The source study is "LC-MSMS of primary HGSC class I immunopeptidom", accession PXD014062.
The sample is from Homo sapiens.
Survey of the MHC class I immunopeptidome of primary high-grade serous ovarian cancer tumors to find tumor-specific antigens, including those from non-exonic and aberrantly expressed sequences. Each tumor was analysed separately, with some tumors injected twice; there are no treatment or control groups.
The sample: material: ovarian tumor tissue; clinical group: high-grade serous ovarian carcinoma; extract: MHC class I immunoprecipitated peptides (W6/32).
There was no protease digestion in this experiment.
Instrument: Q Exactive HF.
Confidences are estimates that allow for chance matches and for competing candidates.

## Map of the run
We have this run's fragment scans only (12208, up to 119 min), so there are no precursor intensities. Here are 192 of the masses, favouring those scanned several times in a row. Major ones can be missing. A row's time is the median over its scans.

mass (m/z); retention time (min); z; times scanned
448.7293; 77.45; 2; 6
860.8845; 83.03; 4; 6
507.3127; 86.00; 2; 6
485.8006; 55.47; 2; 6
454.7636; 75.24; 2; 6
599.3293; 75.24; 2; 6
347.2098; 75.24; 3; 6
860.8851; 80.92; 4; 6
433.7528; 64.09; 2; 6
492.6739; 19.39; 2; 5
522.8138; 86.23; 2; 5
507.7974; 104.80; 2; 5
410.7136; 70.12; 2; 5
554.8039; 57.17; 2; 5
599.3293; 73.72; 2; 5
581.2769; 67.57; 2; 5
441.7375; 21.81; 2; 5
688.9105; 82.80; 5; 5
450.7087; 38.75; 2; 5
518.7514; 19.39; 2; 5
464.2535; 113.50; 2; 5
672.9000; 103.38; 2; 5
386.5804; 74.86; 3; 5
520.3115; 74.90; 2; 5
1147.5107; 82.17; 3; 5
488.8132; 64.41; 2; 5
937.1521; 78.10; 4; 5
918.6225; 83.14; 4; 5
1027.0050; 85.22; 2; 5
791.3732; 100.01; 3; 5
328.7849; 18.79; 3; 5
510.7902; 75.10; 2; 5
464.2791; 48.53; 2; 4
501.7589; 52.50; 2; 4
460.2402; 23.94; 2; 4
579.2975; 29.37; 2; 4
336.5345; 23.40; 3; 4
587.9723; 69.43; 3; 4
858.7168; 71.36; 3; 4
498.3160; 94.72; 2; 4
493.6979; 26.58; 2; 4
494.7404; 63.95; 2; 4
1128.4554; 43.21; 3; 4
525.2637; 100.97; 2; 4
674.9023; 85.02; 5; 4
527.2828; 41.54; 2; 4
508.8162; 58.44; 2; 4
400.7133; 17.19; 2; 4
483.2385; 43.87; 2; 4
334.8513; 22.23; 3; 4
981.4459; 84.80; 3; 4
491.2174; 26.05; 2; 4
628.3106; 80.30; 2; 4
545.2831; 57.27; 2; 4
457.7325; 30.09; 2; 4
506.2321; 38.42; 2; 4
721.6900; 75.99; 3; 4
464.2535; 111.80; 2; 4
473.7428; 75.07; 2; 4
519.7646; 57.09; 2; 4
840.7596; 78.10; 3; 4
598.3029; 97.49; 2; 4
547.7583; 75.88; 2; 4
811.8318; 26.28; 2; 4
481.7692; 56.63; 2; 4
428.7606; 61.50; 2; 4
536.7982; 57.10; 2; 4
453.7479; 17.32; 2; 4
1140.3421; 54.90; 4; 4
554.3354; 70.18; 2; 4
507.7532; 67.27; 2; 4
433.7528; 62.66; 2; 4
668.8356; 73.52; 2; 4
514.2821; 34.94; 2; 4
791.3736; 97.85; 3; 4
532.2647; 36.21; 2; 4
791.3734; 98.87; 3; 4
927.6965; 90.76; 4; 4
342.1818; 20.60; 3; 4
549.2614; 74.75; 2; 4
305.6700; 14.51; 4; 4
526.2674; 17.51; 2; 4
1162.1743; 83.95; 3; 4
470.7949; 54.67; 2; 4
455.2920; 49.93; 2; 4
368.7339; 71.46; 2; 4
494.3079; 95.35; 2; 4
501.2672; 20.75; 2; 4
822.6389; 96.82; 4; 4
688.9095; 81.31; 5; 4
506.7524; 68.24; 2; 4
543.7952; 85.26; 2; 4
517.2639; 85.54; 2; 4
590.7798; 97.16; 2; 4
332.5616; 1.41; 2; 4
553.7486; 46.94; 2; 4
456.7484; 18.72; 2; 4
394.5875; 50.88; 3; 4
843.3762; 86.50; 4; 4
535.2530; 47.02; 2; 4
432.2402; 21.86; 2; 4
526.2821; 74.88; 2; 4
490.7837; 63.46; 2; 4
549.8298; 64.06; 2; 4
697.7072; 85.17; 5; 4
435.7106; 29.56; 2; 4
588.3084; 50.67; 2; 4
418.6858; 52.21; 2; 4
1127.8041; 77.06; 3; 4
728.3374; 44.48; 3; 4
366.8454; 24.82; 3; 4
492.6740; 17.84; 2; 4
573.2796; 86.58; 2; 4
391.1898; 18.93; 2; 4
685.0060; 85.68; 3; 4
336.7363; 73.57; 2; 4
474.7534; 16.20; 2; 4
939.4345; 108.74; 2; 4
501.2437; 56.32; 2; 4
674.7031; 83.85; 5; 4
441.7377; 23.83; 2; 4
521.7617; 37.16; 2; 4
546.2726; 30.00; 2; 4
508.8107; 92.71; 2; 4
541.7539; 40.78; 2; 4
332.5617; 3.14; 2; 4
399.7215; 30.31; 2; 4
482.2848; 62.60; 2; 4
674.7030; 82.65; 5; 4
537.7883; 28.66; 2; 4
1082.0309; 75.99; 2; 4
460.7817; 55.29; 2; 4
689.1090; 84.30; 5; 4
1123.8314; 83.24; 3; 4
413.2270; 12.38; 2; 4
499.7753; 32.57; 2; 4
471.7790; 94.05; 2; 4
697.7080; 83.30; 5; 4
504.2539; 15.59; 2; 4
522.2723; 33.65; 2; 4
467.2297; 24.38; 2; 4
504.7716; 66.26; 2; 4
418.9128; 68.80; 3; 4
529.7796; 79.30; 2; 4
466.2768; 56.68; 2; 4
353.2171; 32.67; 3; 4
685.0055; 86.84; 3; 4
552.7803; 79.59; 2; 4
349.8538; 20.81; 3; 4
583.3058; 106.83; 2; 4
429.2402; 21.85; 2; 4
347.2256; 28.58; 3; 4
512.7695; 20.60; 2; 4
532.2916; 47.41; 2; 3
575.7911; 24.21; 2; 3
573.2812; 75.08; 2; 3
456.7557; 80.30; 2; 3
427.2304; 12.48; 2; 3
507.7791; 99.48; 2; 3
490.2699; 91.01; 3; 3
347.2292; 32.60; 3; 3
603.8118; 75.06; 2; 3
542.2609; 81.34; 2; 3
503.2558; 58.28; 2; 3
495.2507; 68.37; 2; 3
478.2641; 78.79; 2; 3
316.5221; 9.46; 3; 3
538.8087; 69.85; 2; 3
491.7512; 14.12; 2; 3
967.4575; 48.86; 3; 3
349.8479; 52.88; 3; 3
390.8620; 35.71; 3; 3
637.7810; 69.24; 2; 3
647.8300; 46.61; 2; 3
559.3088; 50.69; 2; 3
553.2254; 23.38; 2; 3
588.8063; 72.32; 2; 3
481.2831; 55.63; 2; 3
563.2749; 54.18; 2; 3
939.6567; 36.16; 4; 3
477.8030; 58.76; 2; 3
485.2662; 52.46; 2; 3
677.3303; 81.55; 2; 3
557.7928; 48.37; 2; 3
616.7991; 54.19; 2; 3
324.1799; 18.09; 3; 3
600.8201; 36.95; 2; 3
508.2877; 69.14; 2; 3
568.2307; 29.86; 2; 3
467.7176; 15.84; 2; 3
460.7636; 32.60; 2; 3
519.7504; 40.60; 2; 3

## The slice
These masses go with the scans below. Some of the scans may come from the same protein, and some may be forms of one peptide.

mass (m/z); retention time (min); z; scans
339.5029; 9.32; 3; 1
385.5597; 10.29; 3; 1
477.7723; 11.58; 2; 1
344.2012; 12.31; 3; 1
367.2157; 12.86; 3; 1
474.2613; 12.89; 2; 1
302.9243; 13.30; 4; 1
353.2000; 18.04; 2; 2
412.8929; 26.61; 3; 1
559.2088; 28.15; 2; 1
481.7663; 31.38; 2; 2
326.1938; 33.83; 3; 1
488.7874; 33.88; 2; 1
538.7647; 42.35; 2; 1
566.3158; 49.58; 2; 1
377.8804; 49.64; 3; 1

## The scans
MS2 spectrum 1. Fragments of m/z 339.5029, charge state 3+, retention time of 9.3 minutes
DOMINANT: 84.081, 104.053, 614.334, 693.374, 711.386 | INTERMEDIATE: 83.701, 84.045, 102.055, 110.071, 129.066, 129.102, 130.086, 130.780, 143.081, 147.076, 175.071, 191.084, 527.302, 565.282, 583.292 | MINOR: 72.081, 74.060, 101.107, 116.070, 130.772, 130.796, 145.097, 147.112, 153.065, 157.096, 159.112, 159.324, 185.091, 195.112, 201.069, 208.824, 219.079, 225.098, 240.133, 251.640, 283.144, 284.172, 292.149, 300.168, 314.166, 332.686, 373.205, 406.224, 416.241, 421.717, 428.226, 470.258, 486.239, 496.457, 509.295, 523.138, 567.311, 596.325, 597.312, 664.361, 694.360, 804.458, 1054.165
Shortlist: {"SSMPSSRHK": 0.99}
Fragment matches: 74.060: y1++, 84.081: immonium K-NH3, 101.107: immonium K, 104.053: immonium M, 110.071: immonium H, 129.102: y1-H2O, 130.086: y1-NH3, 147.076: a2, 147.112: y1, 157.096: internal PS-CO, 175.071: b2, 185.091: internal PS, 191.084: internal SM-CO, 201.069: internal SM-H2O, 219.079: internal SM, 284.172: y2, 421.717: y7++, 428.226: internal PSSR, 509.295: y4-H2O, 527.302: y4, 565.282: internal PSSRH, 596.325: y5-H2O, 597.312: y5-NH3, 614.334: y5, 693.374: y6-H2O, 694.360: y6-NH3, 711.386: y6
Probably mixed in: KSHPPPPEK, charge 3, m/z 339.52; its peaks: 373.205: y3, 470.258: y4, 567.311: y5, 664.361: y6

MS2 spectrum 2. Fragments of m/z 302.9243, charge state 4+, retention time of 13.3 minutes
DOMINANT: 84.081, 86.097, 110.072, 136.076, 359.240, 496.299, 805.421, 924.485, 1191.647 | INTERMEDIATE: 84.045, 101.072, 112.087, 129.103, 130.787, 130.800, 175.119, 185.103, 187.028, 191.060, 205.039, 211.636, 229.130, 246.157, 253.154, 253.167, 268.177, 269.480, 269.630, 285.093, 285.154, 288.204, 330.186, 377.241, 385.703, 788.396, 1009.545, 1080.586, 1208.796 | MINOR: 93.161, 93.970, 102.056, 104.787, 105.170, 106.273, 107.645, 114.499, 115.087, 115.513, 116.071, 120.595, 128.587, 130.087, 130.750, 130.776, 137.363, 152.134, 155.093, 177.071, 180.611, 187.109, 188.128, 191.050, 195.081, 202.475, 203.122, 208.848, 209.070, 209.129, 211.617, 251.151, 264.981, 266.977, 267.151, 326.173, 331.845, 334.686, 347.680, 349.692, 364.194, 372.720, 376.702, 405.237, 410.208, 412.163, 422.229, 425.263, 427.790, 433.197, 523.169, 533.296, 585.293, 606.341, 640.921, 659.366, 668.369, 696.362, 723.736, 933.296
Shortlist: {"KRHQYHIRA": 0.99}
Fragment matches: 84.045: immonium Q-NH3, 84.081: immonium K-NH3, 86.097: immonium L/I, 101.072: immonium Q, 110.072: immonium H, 112.087: immonium R-NH3, 136.076: immonium Y, 203.122: b3-NH3++, 211.636: b3++, 229.130: y2-NH3, 246.157: y2, 251.151: internal HI, 267.151: b4-NH3++, 268.177: b2-NH3, 330.186: y5++, 359.240: y3, 385.703: y6-NH3++, 405.237: b3-NH3, 422.229: internal RHQ, 496.299: y4, 533.296: b4-NH3, 585.293: internal RHQY, 659.366: y5, 696.362: b5-NH3, 924.485: y7, 1080.586: y8

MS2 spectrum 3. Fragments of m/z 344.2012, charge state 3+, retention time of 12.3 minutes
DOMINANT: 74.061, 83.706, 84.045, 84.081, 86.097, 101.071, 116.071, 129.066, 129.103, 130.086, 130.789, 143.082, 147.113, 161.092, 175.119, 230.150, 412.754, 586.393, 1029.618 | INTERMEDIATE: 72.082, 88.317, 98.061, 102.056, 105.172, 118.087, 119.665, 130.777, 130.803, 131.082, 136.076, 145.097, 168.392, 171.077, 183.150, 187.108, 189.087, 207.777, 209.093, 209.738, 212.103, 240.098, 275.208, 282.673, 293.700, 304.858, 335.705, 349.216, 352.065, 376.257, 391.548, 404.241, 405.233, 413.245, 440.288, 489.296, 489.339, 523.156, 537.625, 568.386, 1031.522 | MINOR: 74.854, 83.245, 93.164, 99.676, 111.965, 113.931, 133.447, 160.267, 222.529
Shortlist: {"STQQPLTKK": 0.99}
Fragment matches: 74.061: y1++, 84.045: immonium Q-NH3, 84.081: immonium K-NH3, 86.097: immonium L/I, 101.071: immonium Q, 129.103: y1-H2O, 130.086: y1-NH3, 147.113: y1, 161.092: a2, 171.077: b2-H2O, 189.087: b2, 275.208: y2, 293.700: y5++, 349.216: y6-NH3++, 376.257: y3, 412.754: y7-H2O++, 413.245: y7-NH3++, 440.288: internal PLTK, 489.339: y4, 568.386: y5-H2O, 586.393: y5

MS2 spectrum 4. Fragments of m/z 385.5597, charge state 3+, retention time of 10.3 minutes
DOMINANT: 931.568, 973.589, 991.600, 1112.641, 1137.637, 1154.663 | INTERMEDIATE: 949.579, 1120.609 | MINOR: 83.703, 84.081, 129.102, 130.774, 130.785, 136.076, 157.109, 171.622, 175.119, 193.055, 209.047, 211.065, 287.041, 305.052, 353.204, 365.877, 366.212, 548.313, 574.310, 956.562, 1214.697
Shortlist: {"RRGPPPRRY": 0.90}
Fragment matches: 136.076: immonium Y, 157.109: b2++, 353.204: b3-NH3, 574.310: y4-NH3, 956.562: b8-NH3, 973.589: b8, 1154.663: precursor

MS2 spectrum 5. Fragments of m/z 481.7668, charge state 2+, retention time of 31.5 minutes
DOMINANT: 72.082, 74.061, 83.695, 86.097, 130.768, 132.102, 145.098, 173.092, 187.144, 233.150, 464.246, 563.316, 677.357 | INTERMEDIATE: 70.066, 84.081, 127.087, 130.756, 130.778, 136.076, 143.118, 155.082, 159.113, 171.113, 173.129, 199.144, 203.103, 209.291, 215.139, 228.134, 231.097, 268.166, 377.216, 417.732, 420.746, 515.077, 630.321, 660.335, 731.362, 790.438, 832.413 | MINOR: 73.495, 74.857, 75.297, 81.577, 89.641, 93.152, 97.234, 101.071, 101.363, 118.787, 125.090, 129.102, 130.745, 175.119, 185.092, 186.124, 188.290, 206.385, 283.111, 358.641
Shortlist: {"ATLNVSTTR": 0.99}
Fragment matches: 72.082: immonium V, 74.061: immonium T, 86.097: immonium L/I, 145.098: a2, 155.082: b2-H2O, 173.092: b2, 175.119: y1, 185.092: internal TT-H2O, 187.144: internal TL-CO, 203.103: internal TT, 215.139: internal TL, 228.134: internal LN, 268.166: b3-H2O, 377.216: y3, 464.246: y4, 563.316: y5, 660.335: y6-NH3, 677.357: y6, 790.438: y7

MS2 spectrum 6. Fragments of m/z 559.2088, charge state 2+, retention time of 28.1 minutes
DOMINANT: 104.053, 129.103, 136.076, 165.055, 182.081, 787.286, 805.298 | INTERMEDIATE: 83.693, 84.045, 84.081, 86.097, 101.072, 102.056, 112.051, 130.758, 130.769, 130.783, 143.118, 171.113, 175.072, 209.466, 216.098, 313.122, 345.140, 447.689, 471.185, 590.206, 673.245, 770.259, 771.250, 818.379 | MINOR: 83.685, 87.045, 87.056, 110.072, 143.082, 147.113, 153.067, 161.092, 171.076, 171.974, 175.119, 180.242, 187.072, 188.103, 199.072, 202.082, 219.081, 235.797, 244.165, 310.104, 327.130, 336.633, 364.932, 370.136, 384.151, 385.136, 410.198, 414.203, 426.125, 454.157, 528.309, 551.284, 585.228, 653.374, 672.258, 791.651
Shortlist: {"QSEGSNSDMY": 0.90}
Fragment matches: 84.045: immonium E-H2O, 87.056: immonium N, 101.072: a1, 102.056: immonium E, 104.053: immonium M, 136.076: immonium Y, 182.081: y1, 187.072: internal EG, 188.103: a2, 199.072: b2-NH3, 202.082: internal SN, 216.098: b2, 313.122: y2, 327.130: b3-H2O, 345.140: b3, 384.151: b4-H2O, 385.136: b4-NH3, 471.185: b5-H2O, 585.228: b6-H2O, 672.258: b7-H2O, 673.245: b7-NH3, 787.286: b8-H2O, 805.298: b8

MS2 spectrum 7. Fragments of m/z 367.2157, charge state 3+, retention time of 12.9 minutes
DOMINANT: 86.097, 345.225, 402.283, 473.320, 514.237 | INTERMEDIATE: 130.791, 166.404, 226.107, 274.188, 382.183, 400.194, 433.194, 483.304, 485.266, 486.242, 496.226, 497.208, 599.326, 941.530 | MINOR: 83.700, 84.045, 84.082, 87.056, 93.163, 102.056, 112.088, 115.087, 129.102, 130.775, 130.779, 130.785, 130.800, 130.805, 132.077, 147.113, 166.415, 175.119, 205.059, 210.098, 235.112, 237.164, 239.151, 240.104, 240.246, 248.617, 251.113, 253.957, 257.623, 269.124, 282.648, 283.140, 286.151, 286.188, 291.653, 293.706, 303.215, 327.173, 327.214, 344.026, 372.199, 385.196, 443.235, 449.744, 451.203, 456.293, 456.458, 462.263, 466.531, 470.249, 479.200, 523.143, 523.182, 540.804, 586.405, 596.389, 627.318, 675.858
Shortlist: {"ERNNIAVRK": 0.99}
Fragment matches: 84.045: immonium E-H2O, 84.082: immonium K-NH3, 86.097: immonium L/I, 87.056: immonium N, 102.056: a1, 112.088: immonium R-NH3, 129.102: y1-H2O, 147.113: y1, 237.164: y4++, 248.617: b4-H2O++, 257.623: b4++, 269.124: b2-NH3, 286.151: b2, 286.188: y2-NH3, 293.706: y5++, 303.215: y2, 327.214: internal AVR, 372.199: a3, 382.183: b3-H2O, 385.196: internal RNN, 400.194: b3, 402.283: y3, 456.293: y4-NH3, 473.320: y4, 486.242: a4, 496.226: b4-H2O, 497.208: b4-NH3, 514.237: b4, 586.405: y5, 599.326: a5, 627.318: b5

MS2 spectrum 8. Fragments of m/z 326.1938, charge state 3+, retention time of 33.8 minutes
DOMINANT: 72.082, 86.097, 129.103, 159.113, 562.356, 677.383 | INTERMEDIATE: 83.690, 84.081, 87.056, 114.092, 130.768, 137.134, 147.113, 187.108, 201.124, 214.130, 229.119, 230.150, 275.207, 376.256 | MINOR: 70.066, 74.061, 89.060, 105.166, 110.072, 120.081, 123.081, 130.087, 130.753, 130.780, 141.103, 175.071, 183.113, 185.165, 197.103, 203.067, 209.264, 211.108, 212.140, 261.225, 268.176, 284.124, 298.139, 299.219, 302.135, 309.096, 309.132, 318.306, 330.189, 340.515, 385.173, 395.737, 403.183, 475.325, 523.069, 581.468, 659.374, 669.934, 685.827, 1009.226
Shortlist: {"SVIDSVTKK": 0.99}
Fragment matches: 72.082: immonium V, 74.061: y1++, 84.081: immonium K-NH3, 86.097: immonium L/I, 129.103: y1-H2O, 130.087: y1-NH3, 147.113: y1, 159.113: a2, 175.071: internal DS-CO, 183.113: internal VT-H2O, 187.108: b2, 201.124: internal VT, 203.067: internal DS, 212.140: internal TK-H2O, 229.119: internal ID, 230.150: internal TK, 275.207: y2, 284.124: internal DSV-H2O, 302.135: internal DSV, 330.189: y6-H2O++, 376.256: y3, 395.737: y7++, 403.183: internal DSVT, 475.325: y4, 562.356: y5, 659.374: y6-H2O, 677.383: y6

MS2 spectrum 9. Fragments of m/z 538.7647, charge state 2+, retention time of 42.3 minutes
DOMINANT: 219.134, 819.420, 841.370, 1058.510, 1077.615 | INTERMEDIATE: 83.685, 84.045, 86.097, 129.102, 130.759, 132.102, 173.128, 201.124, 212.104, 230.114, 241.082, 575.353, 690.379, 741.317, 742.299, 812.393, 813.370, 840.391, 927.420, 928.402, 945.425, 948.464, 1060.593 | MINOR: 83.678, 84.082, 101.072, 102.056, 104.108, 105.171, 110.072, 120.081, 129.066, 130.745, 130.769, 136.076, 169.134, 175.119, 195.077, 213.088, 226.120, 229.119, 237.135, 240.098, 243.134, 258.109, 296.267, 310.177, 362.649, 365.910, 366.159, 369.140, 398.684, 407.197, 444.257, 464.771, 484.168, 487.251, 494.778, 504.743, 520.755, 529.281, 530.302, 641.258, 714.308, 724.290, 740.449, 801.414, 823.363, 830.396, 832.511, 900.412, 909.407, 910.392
Shortlist: {"QEEDRTVSL": 0.99}
Fragment matches: 84.045: immonium E-H2O, 86.097: immonium L/I, 101.072: a1, 102.056: immonium E, 132.102: y1, 201.124: y2-H2O, 219.134: y2, 230.114: a2, 240.098: b2-H2O, 241.082: b2-NH3, 258.109: b2, 369.140: b3-H2O, 444.257: internal RTVS, 484.168: b4-H2O, 575.353: y5, 641.258: b5-NH3, 690.379: y6, 741.317: b6-H2O, 742.299: b6-NH3, 801.414: y7-H2O, 819.420: y7, 840.391: b7-H2O, 841.370: b7-NH3, 927.420: b8-H2O, 928.402: b8-NH3, 945.425: b8, 948.464: y8

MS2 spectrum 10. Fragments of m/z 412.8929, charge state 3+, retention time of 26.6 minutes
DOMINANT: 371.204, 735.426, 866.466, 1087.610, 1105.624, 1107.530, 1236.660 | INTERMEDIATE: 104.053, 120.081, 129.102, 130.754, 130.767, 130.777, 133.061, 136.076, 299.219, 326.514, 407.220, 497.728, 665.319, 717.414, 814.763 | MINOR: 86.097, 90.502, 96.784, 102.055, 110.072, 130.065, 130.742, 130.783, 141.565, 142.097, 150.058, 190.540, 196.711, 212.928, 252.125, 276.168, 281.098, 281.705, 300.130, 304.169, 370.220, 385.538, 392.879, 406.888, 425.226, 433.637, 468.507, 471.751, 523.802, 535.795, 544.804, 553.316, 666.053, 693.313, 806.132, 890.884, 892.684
Shortlist: {"VRDERRFKM": 0.55, "other": 0.45}
Fragment matches: 102.055: immonium E, 104.053: immonium M, 120.081: b2-NH3++, 150.058: y1, 371.204: b3, 406.888: precursor-H2O+++, 407.220: precursor-NH3+++, 425.226: y3, 471.751: b7-NH3++, 535.795: b8-NH3++, 866.466: y6, 1087.610: b8, 1236.660: precursor

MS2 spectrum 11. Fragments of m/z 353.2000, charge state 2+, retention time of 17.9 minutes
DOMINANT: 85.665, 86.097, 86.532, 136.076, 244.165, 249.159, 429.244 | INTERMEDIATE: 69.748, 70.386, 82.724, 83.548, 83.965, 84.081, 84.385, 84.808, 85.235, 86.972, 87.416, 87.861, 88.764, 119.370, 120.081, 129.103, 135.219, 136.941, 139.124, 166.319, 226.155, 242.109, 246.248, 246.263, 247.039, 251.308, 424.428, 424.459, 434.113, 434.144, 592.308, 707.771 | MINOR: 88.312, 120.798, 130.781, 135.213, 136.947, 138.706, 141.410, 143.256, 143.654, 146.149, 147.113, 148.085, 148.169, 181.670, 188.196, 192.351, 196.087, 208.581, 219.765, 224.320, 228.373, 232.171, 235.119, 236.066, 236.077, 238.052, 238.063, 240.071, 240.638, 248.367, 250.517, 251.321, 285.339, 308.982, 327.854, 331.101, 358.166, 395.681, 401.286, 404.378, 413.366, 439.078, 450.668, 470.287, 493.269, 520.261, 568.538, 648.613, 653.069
Shortlist: no peptide assigned

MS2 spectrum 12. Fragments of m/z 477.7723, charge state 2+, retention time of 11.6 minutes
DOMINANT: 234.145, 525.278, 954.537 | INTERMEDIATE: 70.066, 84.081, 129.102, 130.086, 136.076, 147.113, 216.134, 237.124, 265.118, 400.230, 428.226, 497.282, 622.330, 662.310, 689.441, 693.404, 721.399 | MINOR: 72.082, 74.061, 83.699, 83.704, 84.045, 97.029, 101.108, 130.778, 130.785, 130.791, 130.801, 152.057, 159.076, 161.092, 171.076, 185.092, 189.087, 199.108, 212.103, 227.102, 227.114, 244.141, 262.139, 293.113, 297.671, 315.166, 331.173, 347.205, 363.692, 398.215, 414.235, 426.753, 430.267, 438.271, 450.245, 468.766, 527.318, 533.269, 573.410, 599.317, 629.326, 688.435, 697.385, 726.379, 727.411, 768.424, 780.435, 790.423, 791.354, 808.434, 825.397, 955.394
Shortlist: {"SRSPPPVSK": 0.99}
Fragment matches: 70.066: immonium P, 72.082: immonium V, 84.081: immonium K-NH3, 101.108: immonium K, 129.102: y1-H2O, 130.086: y1-NH3, 147.113: y1, 216.134: y2-H2O, 227.114: b2-NH3, 234.145: y2, 244.141: b2, 331.173: b3, 400.230: a4, 428.226: b4, 430.267: y4, 468.766: precursor-H2O++, 497.282: a5, 525.278: b5, 527.318: y5, 622.330: b6, 693.404: a7, 721.399: b7, 780.435: a8, 790.423: b8-H2O, 808.434: b8, 954.537: precursor

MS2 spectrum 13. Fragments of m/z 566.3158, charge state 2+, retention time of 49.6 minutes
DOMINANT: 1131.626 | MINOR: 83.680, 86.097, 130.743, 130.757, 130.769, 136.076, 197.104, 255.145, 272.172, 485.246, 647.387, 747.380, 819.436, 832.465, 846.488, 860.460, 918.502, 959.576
Shortlist: {"GRVGDVYIPR": 0.99}
Fragment matches: 86.097: immonium L/I, 136.076: immonium Y, 197.104: b2-NH3, 255.145: y2-NH3, 272.172: y2, 485.246: b5, 647.387: y5, 747.380: b7, 819.436: y7, 832.465: a8, 860.460: b8, 918.502: y8, 1131.626: precursor

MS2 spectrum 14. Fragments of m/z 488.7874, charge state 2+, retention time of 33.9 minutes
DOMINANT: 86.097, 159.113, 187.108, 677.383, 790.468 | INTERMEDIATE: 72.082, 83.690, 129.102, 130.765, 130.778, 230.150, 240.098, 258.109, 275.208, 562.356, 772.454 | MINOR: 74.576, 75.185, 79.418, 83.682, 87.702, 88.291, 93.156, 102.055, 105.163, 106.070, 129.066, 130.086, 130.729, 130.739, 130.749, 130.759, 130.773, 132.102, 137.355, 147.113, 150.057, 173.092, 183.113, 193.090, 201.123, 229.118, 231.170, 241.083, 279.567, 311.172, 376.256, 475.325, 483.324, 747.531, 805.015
The same neutral mass as scan 8, in a different charge state and at about the same time. Shared peaks include scan 8's b2, y1, y2, y3, y4, y5 and y6.
Shortlist: {"SVIDSVTKK": 0.99}
Fragment matches: 72.082: immonium V, 86.097: immonium L/I, 129.102: y1-H2O, 130.086: y1-NH3, 147.113: y1, 159.113: a2, 183.113: internal VT-H2O, 187.108: b2, 201.123: internal VT, 229.118: internal ID, 230.150: internal TK, 275.208: y2, 376.256: y3, 475.325: y4, 562.356: y5, 677.383: y6, 772.454: y7-H2O, 790.468: y7

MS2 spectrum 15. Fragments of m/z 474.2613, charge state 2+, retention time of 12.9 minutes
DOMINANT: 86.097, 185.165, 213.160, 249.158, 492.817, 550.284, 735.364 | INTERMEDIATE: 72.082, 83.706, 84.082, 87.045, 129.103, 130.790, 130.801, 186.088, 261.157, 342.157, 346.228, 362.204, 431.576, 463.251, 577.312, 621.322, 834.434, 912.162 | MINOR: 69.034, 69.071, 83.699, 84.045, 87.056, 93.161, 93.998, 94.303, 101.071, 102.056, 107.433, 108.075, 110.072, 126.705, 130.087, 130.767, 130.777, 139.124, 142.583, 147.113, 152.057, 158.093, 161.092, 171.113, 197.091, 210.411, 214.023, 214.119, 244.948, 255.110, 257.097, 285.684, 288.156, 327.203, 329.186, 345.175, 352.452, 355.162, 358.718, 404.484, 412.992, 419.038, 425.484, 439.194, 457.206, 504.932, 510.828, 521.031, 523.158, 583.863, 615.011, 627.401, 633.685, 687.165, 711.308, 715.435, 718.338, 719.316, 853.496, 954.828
Shortlist: {"IVNASTTNK": 0.99}
Fragment matches: 72.082: immonium V, 84.082: immonium K-NH3, 86.097: immonium L/I, 87.056: immonium N, 129.103: y1-H2O, 130.087: y1-NH3, 147.113: y1, 158.093: internal NA-CO, 185.165: a2, 186.088: internal NA, 213.160: b2, 214.119: internal VN, 261.157: y2, 327.203: b3, 345.175: y3-NH3, 362.204: y3, 463.251: y4, 550.284: y5, 621.322: y6, 718.338: y7-NH3, 735.364: y7, 834.434: y8

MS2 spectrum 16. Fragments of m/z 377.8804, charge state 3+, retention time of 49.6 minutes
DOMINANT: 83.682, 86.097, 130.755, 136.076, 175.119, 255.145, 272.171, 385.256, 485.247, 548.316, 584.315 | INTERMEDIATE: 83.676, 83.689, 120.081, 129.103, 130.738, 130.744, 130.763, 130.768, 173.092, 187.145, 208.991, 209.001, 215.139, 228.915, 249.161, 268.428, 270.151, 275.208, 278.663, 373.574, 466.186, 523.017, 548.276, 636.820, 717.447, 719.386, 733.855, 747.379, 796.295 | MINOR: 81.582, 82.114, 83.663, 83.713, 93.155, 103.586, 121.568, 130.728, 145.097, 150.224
The same neutral mass as scan 13, in a different charge state and at about the same time. Shared peaks include that scan's b5, b7 and y2.
Shortlist: {"GRVGDVYIPR": 0.99}
Fragment matches: 86.097: immonium L/I, 136.076: immonium Y, 175.119: y1, 255.145: y2-NH3, 272.171: y2, 385.256: y3, 485.247: b5, 548.316: y4, 584.315: b6, 719.386: a7, 747.379: b7

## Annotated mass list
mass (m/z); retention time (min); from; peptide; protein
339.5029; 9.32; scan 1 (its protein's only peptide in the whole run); SSMPSSRHK; AFF4 (rests on one peptide)
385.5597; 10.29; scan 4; RRGPPPRRY; SRSF2
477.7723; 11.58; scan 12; SRSPPPVSK; SRSF2
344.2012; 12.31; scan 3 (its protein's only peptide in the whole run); STQQPLTKK; FES (rests on one peptide)
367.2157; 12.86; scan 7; ERNNIAVRK; CEBPB (or a close relative)
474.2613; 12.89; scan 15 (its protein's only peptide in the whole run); IVNASTTNK; SYNJ2 (rests on one peptide)
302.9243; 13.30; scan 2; KRHQYHIRA; GLUL
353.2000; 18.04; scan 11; no label; -
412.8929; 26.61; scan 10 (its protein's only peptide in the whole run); VRDERRFKM (uncertain); CALU, if the peptide is right (rests on one peptide)
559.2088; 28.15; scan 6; QSEGSNSDMY; GLUL
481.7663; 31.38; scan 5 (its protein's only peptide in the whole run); ATLNVSTTR; ANKRD10 (rests on one peptide)
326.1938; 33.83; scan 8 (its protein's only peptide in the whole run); SVIDSVTKK; SACS (rests on one peptide)
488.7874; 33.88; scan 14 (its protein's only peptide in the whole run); SVIDSVTKK; SACS (rests on one peptide)
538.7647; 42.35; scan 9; QEEDRTVSL; TTC7A
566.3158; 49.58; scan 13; GRVGDVYIPR; SRSF2 (or a close relative)
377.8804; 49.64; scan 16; GRVGDVYIPR; SRSF2 (or a close relative)

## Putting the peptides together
- Scans 2 and 6: 2 peptides of Glutamine synthetase (GLUL, P15104). These scans cover residues 69-78 and 279-287 of its 373 residues.
- Scans 4, 12, 13 and 16: 3 peptides of Serine/arginine-rich splicing factor 2 (SRSF2, Q01130). These scans cover residues 38-47, 102-110 and 189-197 of its 221 residues. 1 of the peptides could also come from a close relative.